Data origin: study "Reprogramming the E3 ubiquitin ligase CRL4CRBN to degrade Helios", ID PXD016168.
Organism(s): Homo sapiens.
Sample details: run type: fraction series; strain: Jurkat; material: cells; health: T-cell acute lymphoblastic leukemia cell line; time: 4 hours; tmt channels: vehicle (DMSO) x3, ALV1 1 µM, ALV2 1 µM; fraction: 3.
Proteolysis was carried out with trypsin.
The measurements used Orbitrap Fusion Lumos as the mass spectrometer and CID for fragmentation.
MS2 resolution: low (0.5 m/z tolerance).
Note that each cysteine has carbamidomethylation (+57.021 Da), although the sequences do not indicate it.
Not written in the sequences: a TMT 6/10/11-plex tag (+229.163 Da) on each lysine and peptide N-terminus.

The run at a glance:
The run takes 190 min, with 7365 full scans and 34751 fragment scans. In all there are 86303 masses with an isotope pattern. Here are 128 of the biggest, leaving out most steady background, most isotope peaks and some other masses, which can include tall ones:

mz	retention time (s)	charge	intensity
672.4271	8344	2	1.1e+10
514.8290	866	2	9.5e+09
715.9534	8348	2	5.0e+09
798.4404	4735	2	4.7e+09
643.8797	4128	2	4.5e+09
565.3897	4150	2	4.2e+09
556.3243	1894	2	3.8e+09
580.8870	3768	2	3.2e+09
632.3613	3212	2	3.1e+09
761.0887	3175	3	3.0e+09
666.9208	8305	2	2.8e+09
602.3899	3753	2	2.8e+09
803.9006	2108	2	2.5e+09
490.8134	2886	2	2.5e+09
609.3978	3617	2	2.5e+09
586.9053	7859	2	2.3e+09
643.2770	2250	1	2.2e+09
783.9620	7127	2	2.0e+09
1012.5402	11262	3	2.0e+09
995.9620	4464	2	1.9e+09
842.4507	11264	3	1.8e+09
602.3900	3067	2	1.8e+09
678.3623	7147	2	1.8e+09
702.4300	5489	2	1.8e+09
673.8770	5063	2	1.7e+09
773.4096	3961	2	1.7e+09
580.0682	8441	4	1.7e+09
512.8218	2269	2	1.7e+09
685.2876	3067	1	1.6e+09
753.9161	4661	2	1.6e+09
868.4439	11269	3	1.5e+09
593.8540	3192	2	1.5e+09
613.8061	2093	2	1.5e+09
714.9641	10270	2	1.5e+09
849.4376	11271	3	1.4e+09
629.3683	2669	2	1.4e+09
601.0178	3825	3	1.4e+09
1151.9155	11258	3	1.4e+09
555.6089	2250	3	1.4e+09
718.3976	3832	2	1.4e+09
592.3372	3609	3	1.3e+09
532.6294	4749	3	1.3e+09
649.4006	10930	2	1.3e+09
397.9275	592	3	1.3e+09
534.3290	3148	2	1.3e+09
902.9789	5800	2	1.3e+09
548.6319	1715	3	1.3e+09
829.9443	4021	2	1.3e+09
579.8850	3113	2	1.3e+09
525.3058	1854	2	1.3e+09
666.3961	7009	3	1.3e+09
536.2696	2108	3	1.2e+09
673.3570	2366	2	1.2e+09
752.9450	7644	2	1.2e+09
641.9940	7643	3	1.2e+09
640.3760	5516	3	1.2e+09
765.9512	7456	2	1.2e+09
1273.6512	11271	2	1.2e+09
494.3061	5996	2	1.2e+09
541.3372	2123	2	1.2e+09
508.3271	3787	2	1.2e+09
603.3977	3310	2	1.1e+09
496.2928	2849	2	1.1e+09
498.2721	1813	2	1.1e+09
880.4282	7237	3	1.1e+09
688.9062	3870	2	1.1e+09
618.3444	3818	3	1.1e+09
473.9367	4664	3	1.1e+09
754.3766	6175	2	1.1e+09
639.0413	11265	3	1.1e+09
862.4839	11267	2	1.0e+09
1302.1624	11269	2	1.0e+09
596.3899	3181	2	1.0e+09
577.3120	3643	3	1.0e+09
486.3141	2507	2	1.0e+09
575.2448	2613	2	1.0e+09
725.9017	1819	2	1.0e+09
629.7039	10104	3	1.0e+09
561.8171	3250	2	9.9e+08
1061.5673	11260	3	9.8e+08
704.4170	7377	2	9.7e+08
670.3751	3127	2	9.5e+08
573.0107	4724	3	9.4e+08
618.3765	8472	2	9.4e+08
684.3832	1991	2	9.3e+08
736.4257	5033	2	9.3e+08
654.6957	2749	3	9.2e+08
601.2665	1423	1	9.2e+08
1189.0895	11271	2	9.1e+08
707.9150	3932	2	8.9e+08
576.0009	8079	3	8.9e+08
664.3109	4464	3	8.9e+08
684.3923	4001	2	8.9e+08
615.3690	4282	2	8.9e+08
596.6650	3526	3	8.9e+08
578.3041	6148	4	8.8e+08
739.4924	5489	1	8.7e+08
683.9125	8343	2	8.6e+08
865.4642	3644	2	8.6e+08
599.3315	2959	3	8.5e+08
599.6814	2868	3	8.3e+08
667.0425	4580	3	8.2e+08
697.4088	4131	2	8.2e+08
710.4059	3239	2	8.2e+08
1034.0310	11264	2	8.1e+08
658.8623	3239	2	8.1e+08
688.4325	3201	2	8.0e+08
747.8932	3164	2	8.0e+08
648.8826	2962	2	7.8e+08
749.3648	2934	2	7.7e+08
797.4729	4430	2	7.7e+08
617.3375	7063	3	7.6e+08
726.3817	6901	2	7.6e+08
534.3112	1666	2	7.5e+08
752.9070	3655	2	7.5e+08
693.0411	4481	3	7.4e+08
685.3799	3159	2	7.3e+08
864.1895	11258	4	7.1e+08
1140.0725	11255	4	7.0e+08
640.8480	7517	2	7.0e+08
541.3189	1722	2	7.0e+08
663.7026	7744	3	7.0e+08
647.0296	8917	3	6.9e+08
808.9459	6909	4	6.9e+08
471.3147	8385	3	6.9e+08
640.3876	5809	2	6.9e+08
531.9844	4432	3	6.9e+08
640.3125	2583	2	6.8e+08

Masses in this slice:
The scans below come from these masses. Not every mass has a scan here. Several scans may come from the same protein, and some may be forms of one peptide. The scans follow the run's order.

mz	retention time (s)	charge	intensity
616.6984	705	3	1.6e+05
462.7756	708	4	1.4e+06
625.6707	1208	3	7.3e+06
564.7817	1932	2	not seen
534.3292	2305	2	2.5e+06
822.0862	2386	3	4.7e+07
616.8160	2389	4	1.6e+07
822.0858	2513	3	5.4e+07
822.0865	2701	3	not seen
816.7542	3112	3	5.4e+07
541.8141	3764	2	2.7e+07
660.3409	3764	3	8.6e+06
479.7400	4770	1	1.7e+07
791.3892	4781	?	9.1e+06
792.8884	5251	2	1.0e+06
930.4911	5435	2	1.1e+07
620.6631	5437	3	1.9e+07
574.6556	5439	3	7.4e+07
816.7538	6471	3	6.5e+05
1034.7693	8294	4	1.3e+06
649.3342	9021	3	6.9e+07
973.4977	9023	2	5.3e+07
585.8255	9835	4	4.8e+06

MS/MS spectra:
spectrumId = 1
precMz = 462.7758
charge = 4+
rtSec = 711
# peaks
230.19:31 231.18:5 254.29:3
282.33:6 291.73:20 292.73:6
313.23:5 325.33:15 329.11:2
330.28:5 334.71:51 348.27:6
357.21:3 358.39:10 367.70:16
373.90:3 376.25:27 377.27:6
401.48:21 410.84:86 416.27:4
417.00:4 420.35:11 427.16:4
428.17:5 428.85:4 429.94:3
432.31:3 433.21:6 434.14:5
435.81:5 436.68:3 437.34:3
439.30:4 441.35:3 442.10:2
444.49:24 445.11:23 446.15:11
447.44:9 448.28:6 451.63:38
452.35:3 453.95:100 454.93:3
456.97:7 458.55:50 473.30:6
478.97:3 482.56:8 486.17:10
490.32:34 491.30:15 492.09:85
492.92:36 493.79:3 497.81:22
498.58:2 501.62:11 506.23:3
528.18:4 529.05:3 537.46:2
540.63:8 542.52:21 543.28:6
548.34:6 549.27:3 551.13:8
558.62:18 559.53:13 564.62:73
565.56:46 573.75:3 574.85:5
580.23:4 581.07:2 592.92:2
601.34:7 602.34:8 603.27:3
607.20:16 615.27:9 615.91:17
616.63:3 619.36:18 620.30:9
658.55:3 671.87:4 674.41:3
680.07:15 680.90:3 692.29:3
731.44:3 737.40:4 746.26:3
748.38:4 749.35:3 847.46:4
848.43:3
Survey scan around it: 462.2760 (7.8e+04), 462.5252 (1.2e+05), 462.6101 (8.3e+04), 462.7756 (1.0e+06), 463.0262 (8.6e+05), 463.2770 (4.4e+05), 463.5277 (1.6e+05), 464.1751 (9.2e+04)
Matches:
1. RKEEVEENK (confidence 98%)
From: Bromodomain-containing protein 4 (BRD4, O60885)
Interpreted peaks:
- 334.71: b4 3+
- 358.39: a1 or y1-H2O
- 367.70: b5 3+
- 376.25: y1
- 377.27: y1 iso1
- 410.84: b6 3+
- 453.95: b7 3+
- 458.55: precursor-H2O 4+
- 490.32: y2
- 491.30: y2 iso1
- 501.62: b4 2+
- 615.27: b6 2+
- 619.36: y3
- 620.30: y3 iso1
- 680.07: b7 2+
- 748.38: y4
- 847.46: y5

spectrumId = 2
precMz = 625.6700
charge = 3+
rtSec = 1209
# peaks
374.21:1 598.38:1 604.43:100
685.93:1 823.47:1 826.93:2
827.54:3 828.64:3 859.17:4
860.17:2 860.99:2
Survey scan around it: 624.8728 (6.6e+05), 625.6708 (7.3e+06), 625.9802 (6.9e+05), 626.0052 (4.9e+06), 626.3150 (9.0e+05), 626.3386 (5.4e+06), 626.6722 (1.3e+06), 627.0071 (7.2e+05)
Matches:
1. CKPM[+15.9949]SYEEK (confidence 90%)
From: Bromodomain-containing protein 4 (BRD4, O60885)
Interpreted peaks:
- 827.54: b3-NH3

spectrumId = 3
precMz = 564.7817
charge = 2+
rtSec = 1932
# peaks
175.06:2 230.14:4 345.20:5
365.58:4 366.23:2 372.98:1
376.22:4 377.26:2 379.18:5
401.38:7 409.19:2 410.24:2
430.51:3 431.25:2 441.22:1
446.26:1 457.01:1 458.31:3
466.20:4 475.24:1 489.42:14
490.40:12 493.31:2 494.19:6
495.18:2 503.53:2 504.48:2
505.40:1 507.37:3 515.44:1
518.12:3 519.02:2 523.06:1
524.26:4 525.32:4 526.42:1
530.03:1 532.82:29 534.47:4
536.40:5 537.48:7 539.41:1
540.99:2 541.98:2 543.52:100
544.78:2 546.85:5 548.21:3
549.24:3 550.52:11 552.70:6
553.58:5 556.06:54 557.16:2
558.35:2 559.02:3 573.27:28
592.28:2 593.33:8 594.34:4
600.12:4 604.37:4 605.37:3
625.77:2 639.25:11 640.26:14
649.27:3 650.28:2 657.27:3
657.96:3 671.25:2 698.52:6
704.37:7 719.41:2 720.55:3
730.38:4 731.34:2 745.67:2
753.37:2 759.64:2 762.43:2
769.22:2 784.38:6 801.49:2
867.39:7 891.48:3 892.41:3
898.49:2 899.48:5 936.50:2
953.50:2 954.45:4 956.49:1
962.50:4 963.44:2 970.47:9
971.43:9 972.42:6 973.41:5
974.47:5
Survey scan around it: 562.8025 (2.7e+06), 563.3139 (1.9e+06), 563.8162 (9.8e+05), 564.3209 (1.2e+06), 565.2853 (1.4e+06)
Matches:
1. DLDMYSR (confidence 95%)
From: Dynamin-binding protein (DNMBP, Q6XZF7)
Interpreted peaks:
- 345.20: b1
- 458.31: b2
- 556.06: precursor-H2O 2+
- 573.27: b3
- 704.37: b4
- 784.38: y6
- 867.39: b5
- 954.45: b6

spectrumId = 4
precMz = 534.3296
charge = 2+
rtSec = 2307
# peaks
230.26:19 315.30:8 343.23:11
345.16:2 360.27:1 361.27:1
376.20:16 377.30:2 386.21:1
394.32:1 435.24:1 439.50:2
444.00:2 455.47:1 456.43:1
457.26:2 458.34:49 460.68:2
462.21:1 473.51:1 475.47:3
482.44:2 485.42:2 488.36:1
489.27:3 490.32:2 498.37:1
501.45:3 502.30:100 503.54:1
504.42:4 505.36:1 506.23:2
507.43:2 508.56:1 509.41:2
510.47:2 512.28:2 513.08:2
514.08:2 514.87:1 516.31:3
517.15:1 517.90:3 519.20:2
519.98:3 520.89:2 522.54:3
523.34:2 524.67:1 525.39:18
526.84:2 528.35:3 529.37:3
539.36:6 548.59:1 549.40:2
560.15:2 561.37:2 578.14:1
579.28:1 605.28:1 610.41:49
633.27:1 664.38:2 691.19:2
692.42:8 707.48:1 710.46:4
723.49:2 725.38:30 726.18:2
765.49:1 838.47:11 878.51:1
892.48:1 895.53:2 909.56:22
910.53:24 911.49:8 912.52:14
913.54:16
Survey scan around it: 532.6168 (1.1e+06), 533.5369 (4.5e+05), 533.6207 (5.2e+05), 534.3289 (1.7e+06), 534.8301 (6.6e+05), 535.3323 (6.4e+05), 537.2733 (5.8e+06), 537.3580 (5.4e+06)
Matches: unassigned

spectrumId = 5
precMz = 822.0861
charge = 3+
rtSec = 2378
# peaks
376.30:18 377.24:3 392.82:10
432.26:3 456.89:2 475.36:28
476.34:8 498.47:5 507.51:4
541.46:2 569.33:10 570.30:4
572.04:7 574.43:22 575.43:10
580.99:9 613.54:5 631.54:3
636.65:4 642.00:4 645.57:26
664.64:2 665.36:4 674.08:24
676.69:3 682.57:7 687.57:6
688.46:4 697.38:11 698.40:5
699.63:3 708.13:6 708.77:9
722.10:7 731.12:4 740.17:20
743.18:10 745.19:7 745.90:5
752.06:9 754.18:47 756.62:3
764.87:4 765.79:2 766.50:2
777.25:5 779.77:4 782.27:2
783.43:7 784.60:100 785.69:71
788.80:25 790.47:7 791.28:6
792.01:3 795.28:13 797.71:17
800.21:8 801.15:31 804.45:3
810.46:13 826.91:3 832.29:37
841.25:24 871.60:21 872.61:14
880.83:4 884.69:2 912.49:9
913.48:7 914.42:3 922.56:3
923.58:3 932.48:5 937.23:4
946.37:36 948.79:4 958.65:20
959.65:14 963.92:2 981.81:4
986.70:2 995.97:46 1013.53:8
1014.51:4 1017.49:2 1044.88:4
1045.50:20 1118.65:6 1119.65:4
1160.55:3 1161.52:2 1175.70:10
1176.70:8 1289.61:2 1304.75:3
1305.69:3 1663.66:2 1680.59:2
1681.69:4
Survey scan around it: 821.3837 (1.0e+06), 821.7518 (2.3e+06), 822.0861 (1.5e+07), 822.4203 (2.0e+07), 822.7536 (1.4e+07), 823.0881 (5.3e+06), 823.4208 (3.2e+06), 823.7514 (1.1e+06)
Matches:
1. AMHQSQTM[+15.9949]EGCSSPIVVK (confidence 99%)
From: CUGBP Elav-like family member 2 (CELF2, O95319)
Interpreted peaks:
- 376.30: y1
- 377.24: y1 iso1
- 392.82: b5 2+ or y5 2+
- 432.26: b2
- 456.89: b6 2+
- 475.36: y2
- 476.34: y2 iso1
- 569.33: b3
- 570.30: b3 iso1
- 574.43: y3
- 575.43: y3 iso1
- 580.99: b8 2+
- 645.57: b9 2+
- 674.08: b10 2+
- 687.57: y4
- 697.38: b4
- 698.40: b4 iso1
- 754.18: b11 2+
- 784.60: y5
- 797.71: b12 2+
- 841.25: y13 2+ or b13 2+
- 871.60: y6
- 872.61: y6 iso1
- 884.69: y14 2+
- 912.49: b6
- 946.37: b15 2+
- 958.65: y7
- 959.65: y7 iso1
- 1013.53: b7
- 1014.51: b7 iso1
- 1118.65: y8
- 1119.65: y8 iso1
- 1160.55: b8
- 1161.52: b8 iso1
- 1175.70: y9
- 1176.70: y9 iso1
- 1289.61: b9
- 1304.75: y10
- 1305.69: y10 iso1
- 1663.66: b13-NH3

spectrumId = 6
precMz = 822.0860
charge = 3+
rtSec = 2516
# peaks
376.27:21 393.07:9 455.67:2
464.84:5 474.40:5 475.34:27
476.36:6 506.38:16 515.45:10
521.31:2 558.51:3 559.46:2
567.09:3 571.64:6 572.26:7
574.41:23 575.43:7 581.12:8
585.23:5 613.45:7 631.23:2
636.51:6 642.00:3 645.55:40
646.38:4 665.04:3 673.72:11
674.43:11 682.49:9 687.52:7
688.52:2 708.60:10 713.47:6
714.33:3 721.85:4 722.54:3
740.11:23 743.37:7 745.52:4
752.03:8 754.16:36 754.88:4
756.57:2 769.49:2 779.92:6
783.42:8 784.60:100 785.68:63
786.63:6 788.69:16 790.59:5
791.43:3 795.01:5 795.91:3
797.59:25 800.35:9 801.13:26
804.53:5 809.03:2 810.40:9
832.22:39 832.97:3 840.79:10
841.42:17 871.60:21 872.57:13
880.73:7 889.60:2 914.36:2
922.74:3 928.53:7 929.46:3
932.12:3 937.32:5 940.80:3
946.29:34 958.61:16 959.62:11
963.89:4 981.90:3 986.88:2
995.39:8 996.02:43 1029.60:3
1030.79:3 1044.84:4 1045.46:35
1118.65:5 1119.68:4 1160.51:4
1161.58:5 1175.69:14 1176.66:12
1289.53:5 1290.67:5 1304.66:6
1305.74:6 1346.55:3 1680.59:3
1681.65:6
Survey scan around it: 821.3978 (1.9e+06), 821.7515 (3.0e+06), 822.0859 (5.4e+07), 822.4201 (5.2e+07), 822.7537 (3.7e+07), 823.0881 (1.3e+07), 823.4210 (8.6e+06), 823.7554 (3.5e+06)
The same precursor as scan 5, but 2 min later. A modification may sit on another residue here, which would move the fragments between the two sites. Shared peaks include that scan's y3, y4, y5, y6, y7, y8, y9 and y10.
Matches:
1. AM[+15.9949]HQSQTMEGCSSPIVVK (confidence 99%)
From: CUGBP Elav-like family member 2 (CELF2, O95319)
Interpreted peaks:
- 376.27: y1
- 393.07: y5 2+
- 475.34: y2
- 476.36: y2 iso1
- 506.38: b7-H2O 2+
- 515.45: b7 2+
- 574.41: y3
- 575.43: y3 iso1
- 585.23: b3
- 645.55: b9 2+
- 673.72: b10 2+
- 687.52: y4
- 688.52: y4 iso1
- 713.47: b4
- 714.33: b4 iso1
- 754.16: b11 2+
- 783.42: b5-NH3
- 784.60: y5
- 785.68: y5 iso1
- 797.59: b12 2+
- 800.35: b5
- 832.97: y13 2+
- 840.79: b13 2+
- 871.60: y6
- 872.57: y6 iso1
- 928.53: b6
- 929.46: b6 iso1
- 946.29: b15 2+
- 958.61: y7
- 959.62: y7 iso1
- 995.39: b16 2+
- 1029.60: b7
- 1045.46: b17 2+
- 1118.65: y8
- 1119.68: y8 iso1
- 1160.51: b8
- 1175.69: y9
- 1176.66: y9 iso1
- 1289.53: b9
- 1304.66: y10
- 1346.55: b10
- 1680.59: b13

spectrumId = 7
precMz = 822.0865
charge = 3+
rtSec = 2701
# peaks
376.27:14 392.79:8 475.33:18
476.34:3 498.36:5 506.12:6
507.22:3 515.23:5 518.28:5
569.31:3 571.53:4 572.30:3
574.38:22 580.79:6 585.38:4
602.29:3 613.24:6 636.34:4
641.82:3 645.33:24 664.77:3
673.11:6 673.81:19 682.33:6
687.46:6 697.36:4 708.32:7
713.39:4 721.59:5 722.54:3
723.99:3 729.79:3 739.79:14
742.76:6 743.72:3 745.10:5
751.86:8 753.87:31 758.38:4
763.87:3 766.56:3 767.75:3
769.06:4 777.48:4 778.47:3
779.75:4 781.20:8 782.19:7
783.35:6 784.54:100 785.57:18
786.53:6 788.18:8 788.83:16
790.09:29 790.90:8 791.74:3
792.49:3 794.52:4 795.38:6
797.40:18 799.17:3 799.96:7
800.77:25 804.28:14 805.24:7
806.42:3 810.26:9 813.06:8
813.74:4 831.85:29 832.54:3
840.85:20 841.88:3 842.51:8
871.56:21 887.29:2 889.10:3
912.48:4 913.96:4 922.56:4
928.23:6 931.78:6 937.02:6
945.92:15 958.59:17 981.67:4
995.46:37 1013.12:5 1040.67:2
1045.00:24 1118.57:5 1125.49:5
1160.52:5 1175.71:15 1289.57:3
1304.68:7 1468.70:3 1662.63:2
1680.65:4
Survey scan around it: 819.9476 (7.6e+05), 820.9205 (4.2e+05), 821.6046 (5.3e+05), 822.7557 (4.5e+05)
The same precursor as scan 5, but 5 min later. A modification may sit on another residue here, which would move the fragments between the two sites. The peaks in common include that scan's y3, y4, y5, y6, y7, y8, y9 and y10.
Matches:
1. AM[+15.9949]HQSQTMEGCSSPIVVK (confidence 98%)
From: CUGBP Elav-like family member 2 (CELF2, O95319)
Interpreted peaks:
- 376.27: y1
- 475.33: y2
- 476.34: y2 iso1
- 515.23: b7 2+
- 574.38: y3
- 580.79: b8 2+
- 585.38: b3
- 645.33: b9 2+
- 673.81: b10 2+
- 687.46: y4
- 713.39: b4
- 753.87: b11 2+
- 766.56: y5-H2O
- 769.06: y12 2+
- 784.54: y5
- 785.57: y5 iso1
- 797.40: b12 2+
- 831.85: b13-H2O 2+
- 840.85: b13 2+
- 871.56: y6
- 945.92: b15 2+
- 958.59: y7
- 995.46: b16 2+
- 1045.00: b17 2+
- 1118.57: y8
- 1160.52: b8
- 1175.71: y9
- 1289.57: b9
- 1304.68: y10
- 1662.63: b13-H2O
- 1680.65: b13

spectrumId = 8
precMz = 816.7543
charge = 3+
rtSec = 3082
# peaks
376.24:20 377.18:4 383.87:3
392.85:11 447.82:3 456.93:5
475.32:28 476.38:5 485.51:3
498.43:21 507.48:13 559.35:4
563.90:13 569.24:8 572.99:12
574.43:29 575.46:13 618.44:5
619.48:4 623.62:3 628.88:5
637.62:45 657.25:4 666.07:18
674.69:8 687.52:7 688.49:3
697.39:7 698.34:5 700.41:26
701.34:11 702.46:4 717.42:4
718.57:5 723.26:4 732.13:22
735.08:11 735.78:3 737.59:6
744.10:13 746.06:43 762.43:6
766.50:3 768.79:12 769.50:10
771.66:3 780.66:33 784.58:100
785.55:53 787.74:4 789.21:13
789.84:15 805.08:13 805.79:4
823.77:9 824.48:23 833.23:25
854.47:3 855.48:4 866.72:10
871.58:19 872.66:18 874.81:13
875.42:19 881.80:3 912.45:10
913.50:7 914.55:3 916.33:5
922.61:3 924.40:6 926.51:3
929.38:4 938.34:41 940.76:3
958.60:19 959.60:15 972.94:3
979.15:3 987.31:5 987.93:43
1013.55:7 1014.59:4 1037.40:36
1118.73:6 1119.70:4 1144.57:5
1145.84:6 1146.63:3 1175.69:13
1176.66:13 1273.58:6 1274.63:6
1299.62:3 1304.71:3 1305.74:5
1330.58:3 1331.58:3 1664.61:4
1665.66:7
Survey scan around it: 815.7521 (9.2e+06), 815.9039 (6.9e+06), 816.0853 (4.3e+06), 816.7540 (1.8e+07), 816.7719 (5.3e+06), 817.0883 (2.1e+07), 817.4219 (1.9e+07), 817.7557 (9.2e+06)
Compared with scan 6, this peptide measures about 16.00 Da lighter. The peaks in common include scan 6's y3, y4, y5, y6, y7, y8, y9 and y10. Shifted by that mass, divided by the ion's charge: scan 6's b3 to 569.24, b4 to 697.39, b6 to 912.45, b7 to 1013.55, b7 2+ to 507.48.
Matches:
1. AMHQSQTMEGCSSPIVVK (confidence 99%)
From: CUGBP Elav-like family member 2 (CELF2, O95319)
Interpreted peaks:
- 376.24: y1
- 377.18: y1 iso1
- 392.85: b5 2+ or y5 2+
- 475.32: y2
- 476.38: y2 iso1
- 507.48: b7 2+
- 569.24: b3
- 572.99: b8 2+
- 574.43: y3
- 575.46: y3 iso1
- 637.62: b9 2+
- 666.07: b10 2+
- 687.52: y4
- 688.49: y4 iso1
- 697.39: b4
- 718.57: y11 2+
- 746.06: b11 2+
- 768.79: y12 2+
- 784.58: y5
- 785.55: y5 iso1
- 789.21: b12 2+
- 833.23: y13 2+ or b13 2+
- 871.58: y6
- 912.45: b6
- 913.50: b6 iso1
- 938.34: b15 2+
- 958.60: y7
- 959.60: y7 iso1
- 987.93: b16 2+
- 1013.55: b7
- 1014.59: b7 iso1
- 1037.40: b17 2+
- 1118.73: y8
- 1119.70: y8 iso1
- 1144.57: b8
- 1175.69: y9
- 1273.58: b9
- 1304.71: y10
- 1330.58: b10
- 1331.58: b10 iso1
- 1664.61: b13

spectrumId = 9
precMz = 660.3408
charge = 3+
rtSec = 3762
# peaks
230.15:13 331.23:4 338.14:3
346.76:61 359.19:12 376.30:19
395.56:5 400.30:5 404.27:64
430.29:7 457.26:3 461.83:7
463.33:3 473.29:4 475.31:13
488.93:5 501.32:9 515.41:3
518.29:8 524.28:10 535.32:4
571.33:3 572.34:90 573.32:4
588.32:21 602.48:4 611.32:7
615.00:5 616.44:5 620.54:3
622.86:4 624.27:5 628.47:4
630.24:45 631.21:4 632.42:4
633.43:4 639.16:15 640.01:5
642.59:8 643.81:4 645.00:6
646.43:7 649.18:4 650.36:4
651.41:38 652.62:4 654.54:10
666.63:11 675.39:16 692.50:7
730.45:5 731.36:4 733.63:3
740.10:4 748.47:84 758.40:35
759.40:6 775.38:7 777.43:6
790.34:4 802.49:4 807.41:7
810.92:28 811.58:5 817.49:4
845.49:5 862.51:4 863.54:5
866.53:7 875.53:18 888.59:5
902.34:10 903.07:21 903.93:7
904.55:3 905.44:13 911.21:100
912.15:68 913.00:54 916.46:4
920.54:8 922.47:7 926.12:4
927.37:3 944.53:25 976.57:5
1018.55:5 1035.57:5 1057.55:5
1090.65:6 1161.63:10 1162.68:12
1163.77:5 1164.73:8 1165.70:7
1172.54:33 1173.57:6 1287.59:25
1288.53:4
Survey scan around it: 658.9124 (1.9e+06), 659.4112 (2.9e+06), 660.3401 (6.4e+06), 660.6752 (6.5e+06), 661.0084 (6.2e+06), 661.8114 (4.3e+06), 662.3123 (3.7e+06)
Matches:
1. EAAEQWLDDCKR (confidence 99%)
From: Protein furry homolog-like (FRYL, O94915)
Interpreted peaks:
- 331.23: a1
- 346.76: y3 2+
- 359.19: b1
- 404.27: y4 2+
- 430.29: b2
- 473.29: a3
- 501.32: b3
- 518.29: y6 2+
- 611.32: y7 2+
- 630.24: b4
- 631.21: b4 iso1
- 654.54: precursor-H2O 3+
- 675.39: y8 2+ or y3-NH3
- 692.50: y3
- 758.40: b5
- 759.40: b5 iso1
- 775.38: y10 2+
- 807.41: y4
- 810.92: y11 2+
- 903.07: b11 2+
- 905.44: y5-NH3
- 922.47: y5
- 944.53: b6
- 1035.57: y6
- 1057.55: b7
- 1172.54: b8
- 1173.57: b8 iso1
- 1287.59: b9
- 1288.53: b9 iso1

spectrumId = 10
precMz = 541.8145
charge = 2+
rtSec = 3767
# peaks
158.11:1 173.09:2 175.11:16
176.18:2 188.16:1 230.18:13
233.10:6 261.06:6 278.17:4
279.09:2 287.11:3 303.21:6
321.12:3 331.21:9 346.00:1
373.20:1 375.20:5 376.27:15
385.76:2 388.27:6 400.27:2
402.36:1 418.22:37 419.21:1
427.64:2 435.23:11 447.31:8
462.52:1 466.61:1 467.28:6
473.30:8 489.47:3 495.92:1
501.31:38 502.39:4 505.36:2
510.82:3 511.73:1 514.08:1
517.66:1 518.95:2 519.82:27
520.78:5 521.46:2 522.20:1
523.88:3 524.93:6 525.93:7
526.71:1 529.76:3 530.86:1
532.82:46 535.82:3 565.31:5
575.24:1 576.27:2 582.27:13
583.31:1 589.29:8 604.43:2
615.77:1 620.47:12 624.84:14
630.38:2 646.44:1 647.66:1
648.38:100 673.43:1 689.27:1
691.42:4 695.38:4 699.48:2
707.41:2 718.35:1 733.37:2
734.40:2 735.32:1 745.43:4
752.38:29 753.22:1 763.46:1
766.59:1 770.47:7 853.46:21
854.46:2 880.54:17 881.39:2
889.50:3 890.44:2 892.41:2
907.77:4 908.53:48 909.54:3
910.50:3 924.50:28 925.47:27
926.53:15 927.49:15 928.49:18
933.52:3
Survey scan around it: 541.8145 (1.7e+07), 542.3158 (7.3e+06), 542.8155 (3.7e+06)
Matches:
1. TGIFPYR (confidence 99%)
From: Dynamin-binding protein (DNMBP, Q6XZF7)
Interpreted peaks:
- 175.11: y1
- 303.21: a1
- 321.12: y2-NH3
- 331.21: b1
- 388.27: b2
- 418.22: y3-NH3
- 419.21: y3-NH3 iso1
- 435.23: y3
- 473.30: a3
- 501.31: b3
- 502.39: b3 iso1
- 532.82: precursor-H2O 2+
- 565.31: y4-NH3
- 582.27: y4
- 583.31: y4 iso1
- 648.38: b4
- 695.38: y5
- 745.43: b5
- 752.38: y6
- 753.22: y6 iso1
- 880.54: a6
- 908.53: b6
- 909.54: b6 iso1

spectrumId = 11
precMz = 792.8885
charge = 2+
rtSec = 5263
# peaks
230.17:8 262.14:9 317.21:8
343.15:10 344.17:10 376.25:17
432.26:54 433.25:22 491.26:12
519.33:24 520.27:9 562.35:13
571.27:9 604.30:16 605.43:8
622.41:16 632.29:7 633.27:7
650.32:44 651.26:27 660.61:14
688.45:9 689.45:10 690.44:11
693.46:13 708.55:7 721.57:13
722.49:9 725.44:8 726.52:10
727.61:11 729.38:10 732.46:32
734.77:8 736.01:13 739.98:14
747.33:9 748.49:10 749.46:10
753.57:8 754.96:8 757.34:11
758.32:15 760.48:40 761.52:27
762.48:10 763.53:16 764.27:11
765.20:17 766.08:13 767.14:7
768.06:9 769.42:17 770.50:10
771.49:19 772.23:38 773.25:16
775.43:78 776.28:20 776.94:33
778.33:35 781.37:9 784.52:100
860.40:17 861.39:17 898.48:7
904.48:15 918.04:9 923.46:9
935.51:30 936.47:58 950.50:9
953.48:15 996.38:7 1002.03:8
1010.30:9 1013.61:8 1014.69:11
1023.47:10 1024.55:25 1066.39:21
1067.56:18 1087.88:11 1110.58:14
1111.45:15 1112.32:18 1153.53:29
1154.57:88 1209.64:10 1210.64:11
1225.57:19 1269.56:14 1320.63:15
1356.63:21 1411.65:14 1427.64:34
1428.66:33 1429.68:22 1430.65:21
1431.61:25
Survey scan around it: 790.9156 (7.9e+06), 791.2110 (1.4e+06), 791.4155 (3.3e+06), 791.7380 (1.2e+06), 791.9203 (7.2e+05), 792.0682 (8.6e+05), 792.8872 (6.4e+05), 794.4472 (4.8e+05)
Matches:
1. SDSMPLYSNWR (confidence 99%)
From: Protein furry homolog-like (FRYL, O94915)
Interpreted peaks:
- 317.21: b1
- 344.17: y2-NH3
- 432.26: b2
- 491.26: a3
- 519.33: b3
- 520.27: b3 iso1
- 562.35: y4
- 622.41: a4
- 632.29: b4-H2O
- 633.27: b4-NH3
- 650.32: b4
- 725.44: y5
- 729.38: b5-H2O
- 747.33: b5
- 860.40: b6
- 935.51: y7
- 1023.47: b7
- 1066.39: y8
- 1067.56: y8 iso1
- 1110.58: b8
- 1153.53: y9

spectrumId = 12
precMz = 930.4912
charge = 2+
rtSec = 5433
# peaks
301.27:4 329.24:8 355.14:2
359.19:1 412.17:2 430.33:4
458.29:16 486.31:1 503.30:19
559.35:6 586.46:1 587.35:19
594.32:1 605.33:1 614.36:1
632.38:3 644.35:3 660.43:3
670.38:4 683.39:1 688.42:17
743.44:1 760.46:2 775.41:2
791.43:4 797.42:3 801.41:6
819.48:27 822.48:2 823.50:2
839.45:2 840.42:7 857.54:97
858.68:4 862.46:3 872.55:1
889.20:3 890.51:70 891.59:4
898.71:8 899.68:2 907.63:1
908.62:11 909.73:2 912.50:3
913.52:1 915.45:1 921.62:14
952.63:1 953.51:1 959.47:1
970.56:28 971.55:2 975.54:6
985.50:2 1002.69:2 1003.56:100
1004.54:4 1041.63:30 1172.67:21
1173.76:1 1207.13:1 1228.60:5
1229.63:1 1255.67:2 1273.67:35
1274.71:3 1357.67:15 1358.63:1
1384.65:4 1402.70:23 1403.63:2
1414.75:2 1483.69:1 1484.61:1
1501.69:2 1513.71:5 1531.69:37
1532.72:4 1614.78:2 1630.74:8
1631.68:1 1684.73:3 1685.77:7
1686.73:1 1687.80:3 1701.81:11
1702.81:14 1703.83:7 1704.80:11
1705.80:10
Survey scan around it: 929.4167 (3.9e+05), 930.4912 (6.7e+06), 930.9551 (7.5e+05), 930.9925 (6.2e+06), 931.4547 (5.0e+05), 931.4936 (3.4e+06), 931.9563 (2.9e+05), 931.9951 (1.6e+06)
Matches:
1. VEETMALPQEGSLAR (confidence 99%)
From: Dynamin-binding protein (DNMBP, Q6XZF7)
Interpreted peaks:
- 301.27: a1
- 329.24: b1
- 430.33: a2
- 458.29: b2
- 503.30: y5
- 559.35: a3
- 587.35: b3
- 632.38: y6
- 660.43: a4
- 670.38: b4-H2O
- 688.42: b4
- 760.46: y7
- 791.43: a5
- 801.41: b5-H2O
- 819.48: b5
- 839.45: y8-H2O
- 840.42: y8-NH3
- 857.54: y8
- 858.68: y8 iso1
- 862.46: a6
- 890.51: b6
- 891.59: b6 iso1
- 921.62: precursor-H2O 2+
- 970.56: y9
- 971.55: y9 iso1
- 975.54: a7
- 985.50: b7-H2O
- 1003.56: b7
- 1004.54: b7 iso1
- 1041.63: y10
- 1172.67: y11
- 1173.76: y11 iso1
- 1228.60: b9
- 1229.63: b9 iso1
- 1255.67: y12-H2O
- 1273.67: y12
- 1274.71: y12 iso1
- 1357.67: b10
- 1358.63: b10 iso1
- 1384.65: y13-H2O
- 1402.70: y13
- 1403.63: y13 iso1
- 1414.75: b11
- 1501.69: b12
- 1513.71: y14-H2O
- 1531.69: y14
- 1532.72: y14 iso1
- 1614.78: b13
- 1685.77: b14
- 1686.73: b14 iso1

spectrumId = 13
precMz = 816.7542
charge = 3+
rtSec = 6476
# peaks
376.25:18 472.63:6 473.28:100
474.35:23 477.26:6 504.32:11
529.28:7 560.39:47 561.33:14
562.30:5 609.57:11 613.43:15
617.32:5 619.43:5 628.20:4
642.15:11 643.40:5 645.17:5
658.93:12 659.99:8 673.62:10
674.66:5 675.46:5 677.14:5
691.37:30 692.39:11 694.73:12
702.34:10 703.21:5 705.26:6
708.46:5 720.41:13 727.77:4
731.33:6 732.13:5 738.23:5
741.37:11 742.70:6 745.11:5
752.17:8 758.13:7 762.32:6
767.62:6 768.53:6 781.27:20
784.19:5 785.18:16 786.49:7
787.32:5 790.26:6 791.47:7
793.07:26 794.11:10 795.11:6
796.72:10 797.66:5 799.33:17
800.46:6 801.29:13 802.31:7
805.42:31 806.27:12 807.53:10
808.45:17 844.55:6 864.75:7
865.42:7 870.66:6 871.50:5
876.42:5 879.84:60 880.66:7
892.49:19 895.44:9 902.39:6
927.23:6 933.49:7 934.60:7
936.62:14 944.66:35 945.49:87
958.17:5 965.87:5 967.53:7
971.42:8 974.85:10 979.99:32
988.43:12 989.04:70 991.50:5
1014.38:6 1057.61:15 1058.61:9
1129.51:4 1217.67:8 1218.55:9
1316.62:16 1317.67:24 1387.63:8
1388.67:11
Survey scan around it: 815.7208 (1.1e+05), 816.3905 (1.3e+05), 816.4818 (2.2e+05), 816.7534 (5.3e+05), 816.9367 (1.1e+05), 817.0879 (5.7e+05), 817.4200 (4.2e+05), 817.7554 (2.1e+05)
Matches:
1. SCPQLELCVAQNQMSPK (confidence 99%)
From: HMG domain-containing protein 3 (HMGXB3, Q12766)
Interpreted peaks:
- 376.25: y1
- 473.28: y2
- 474.35: y2 iso1
- 477.26: b2
- 560.39: y3
- 561.33: y3 iso1
- 609.57: b8 2+
- 658.93: b9 2+
- 691.37: y4
- 692.39: y4 iso1
- 694.73: b10 2+
- 702.34: b4
- 703.21: b4 iso1
- 808.45: y12-H2O 2+
- 879.84: b13 2+
- 933.49: y6
- 988.43: b15 2+
- 1057.61: b7 or y16-H2O 2+
- 1217.67: b8
- 1316.62: b9
- 1387.63: b10

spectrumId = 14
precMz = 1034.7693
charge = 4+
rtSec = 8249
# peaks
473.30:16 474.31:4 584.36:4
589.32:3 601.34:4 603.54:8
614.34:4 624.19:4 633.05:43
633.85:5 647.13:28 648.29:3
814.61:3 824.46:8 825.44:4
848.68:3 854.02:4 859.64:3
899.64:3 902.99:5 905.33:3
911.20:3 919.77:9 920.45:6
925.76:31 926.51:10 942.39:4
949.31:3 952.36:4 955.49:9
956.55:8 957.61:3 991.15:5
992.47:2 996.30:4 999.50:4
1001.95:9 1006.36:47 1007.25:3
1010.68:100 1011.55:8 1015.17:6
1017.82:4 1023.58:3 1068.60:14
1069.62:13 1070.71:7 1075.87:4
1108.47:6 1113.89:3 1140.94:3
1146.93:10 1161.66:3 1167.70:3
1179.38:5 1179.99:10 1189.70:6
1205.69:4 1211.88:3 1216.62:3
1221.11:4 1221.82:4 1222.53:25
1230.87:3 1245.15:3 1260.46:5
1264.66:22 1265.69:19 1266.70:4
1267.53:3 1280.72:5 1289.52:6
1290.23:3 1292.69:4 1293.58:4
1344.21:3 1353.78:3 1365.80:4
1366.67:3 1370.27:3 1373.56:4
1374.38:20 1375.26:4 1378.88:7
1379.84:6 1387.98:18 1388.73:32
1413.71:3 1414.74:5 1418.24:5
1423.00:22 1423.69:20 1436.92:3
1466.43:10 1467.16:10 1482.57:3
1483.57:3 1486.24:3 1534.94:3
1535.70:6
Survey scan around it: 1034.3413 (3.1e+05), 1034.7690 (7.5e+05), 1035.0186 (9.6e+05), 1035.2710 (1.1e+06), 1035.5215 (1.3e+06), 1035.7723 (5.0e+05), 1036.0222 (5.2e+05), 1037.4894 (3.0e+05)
Matches:
1. EAPSPLMIHSPQMSQFQSLTHQS[+79.9663]PPQQNVQPK (confidence 35%)
2. EAPSPLMIHSPQMSQFQS[+79.9663]LTHQSPPQQNVQPK (confidence 25%)
3. EAPSPLMIHSPQMS[+79.9663]QFQSLTHQSPPQQNVQPK (confidence 15%)
4. EAPSPLMIHSPQMSQFQSLT[+79.9663]HQSPPQQNVQPK (confidence 10%)
From: Bromodomain-containing protein 4 (BRD4, O60885)
Interpreted peaks (first sequence):
- 473.30: y2
- 474.31: y2 iso1
- 601.34: y3
- 603.54: b9 2+
- 614.34: b4
- 633.05: y9 2+
- 647.13: b10 2+
- 814.61: y5
- 824.46: b6
- 825.44: b6 iso1
- 925.76: b23-H3PO4 3+
- 942.39: y6
- 955.49: b7
- 1006.36: b16 2+
- 1010.68: precursor-H3PO4 4+
- 1068.60: b8
- 1167.70: y8
- 1205.69: b9
- 1264.66: y9
- 1265.69: y9 iso1
- 1292.69: b10
- 1293.58: b10 iso1
- 1374.38: y21 2+
- 1387.98: b23-H3PO4 2+
- 1423.00: y22 2+
- 1466.43: y23 2+

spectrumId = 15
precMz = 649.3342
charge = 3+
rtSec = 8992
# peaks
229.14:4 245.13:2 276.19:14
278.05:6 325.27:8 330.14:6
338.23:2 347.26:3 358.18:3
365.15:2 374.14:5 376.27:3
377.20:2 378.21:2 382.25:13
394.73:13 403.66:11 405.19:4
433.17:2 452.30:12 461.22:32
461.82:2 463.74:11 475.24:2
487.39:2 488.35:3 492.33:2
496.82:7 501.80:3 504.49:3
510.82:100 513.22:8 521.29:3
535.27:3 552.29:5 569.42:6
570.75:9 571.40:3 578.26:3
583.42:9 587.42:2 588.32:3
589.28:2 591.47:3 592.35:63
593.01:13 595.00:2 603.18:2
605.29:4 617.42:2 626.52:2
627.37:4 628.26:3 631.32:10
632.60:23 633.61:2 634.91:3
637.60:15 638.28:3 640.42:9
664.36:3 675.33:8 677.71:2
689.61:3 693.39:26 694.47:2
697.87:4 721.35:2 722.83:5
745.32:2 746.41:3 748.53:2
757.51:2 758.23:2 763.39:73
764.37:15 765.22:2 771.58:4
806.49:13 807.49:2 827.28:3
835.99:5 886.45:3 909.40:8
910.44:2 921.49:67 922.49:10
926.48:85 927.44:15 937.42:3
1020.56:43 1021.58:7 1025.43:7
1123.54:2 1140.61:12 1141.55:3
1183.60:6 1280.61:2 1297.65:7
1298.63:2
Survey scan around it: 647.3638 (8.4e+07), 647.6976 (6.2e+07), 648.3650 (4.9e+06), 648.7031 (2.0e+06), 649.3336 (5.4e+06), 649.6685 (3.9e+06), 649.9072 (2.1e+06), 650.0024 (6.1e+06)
Matches:
1. QYATLDVYNPFETR (confidence 99%)
From: Secretory carrier-associated membrane protein 3 (SCAMP3, O14828)
Interpreted peaks:
- 276.19: y2
- 325.27: y5 2+
- 358.18: b1
- 382.25: y6 2+
- 405.19: y3
- 461.22: b6 2+
- 463.74: y7 2+
- 510.82: b7 2+
- 513.22: y8 2+
- 521.29: b2
- 535.27: y4-NH3
- 552.29: y4
- 570.75: y9 2+
- 583.42: b8-H2O 2+
- 592.35: b3 or b8 2+
- 627.37: y10 2+
- 631.32: y5-H2O
- 640.42: b9-H2O 2+
- 675.33: b4-H2O
- 693.39: b4
- 694.47: b4 iso1
- 697.87: b10 2+
- 746.41: y6-NH3
- 763.39: y6
- 764.37: y6 iso1
- 806.49: b5
- 807.49: b5 iso1
- 835.99: b12 2+
- 886.45: b13 2+
- 921.49: b6
- 922.49: b6 iso1
- 926.48: y7
- 927.44: y7 iso1
- 1020.56: b7
- 1021.58: b7 iso1
- 1025.43: y8
- 1140.61: y9
- 1141.55: y9 iso1
- 1183.60: b8
- 1297.65: b9
- 1298.63: b9 iso1

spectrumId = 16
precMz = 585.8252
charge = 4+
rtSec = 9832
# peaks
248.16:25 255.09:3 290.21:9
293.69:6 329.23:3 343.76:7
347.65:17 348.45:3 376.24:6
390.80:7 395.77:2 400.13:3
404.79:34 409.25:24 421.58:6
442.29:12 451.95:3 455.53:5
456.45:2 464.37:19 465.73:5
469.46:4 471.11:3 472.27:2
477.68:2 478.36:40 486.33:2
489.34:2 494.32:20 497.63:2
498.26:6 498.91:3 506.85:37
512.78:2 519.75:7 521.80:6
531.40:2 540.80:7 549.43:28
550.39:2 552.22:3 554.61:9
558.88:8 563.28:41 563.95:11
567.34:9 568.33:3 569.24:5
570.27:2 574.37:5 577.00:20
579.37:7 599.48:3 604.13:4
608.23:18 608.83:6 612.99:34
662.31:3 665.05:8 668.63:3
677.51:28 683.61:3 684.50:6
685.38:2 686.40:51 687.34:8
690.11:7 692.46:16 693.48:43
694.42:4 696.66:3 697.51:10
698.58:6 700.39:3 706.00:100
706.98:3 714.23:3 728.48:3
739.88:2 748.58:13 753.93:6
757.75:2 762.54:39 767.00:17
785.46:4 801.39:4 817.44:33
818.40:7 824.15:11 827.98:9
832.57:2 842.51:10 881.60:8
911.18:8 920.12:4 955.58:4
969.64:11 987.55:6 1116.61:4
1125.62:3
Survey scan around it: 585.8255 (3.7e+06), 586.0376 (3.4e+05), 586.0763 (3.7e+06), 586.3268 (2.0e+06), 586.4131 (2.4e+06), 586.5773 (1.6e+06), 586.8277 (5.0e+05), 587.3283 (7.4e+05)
Matches: unknown

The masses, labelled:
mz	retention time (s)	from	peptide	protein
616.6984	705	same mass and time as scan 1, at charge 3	RKEEVEENK	BRD4
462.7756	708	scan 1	RKEEVEENK	BRD4
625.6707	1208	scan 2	CKPM[+15.9949]SYEEK	BRD4
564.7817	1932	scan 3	DLDMYSR	DNMBP
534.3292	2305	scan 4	unassigned	-
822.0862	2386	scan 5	AMHQSQTM[+15.9949]EGCSSPIVVK	CELF2
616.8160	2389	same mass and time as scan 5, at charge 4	AMHQSQTM[+15.9949]EGCSSPIVVK	CELF2
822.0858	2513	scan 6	AM[+15.9949]HQSQTMEGCSSPIVVK	CELF2
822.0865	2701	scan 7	AM[+15.9949]HQSQTMEGCSSPIVVK	CELF2
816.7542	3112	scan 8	AMHQSQTMEGCSSPIVVK	CELF2
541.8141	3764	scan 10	TGIFPYR	DNMBP
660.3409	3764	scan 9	EAAEQWLDDCKR	FRYL
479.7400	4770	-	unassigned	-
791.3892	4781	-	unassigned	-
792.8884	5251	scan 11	SDSMPLYSNWR	FRYL
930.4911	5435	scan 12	VEETMALPQEGSLAR	DNMBP
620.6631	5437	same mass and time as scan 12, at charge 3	VEETMALPQEGSLAR	DNMBP
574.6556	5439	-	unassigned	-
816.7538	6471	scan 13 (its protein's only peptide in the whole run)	SCPQLELCVAQNQMSPK	HMGXB3 (rests on one peptide)
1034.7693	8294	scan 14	EAPSPLMIHSPQMSQFQSLTHQS[+79.9663]PPQQNVQPK (site uncertain)	BRD4
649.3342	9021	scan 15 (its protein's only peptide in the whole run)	QYATLDVYNPFETR	SCAMP3 (rests on one peptide)
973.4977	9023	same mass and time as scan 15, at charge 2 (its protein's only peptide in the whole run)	QYATLDVYNPFETR	SCAMP3 (rests on one peptide)
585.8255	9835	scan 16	unassigned	-

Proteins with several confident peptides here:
- Scans 1, 2 and 14: 3 peptides of Bromodomain-containing protein 4 (BRD4, O60885). These scans cover residues 553-561, 607-615 and 1061-1092 of its 1362 residues.
- Scans 3, 10 and 12: 3 peptides of Dynamin-binding protein (DNMBP, Q6XZF7). These scans cover residues 289-295, 305-319 and 704-710 of its 1577 residues.
- Scans 9 and 11: 2 peptides of Protein furry homolog-like (FRYL, O94915). These scans cover residues 1545-1555 and 2794-2805 of its 3013 residues.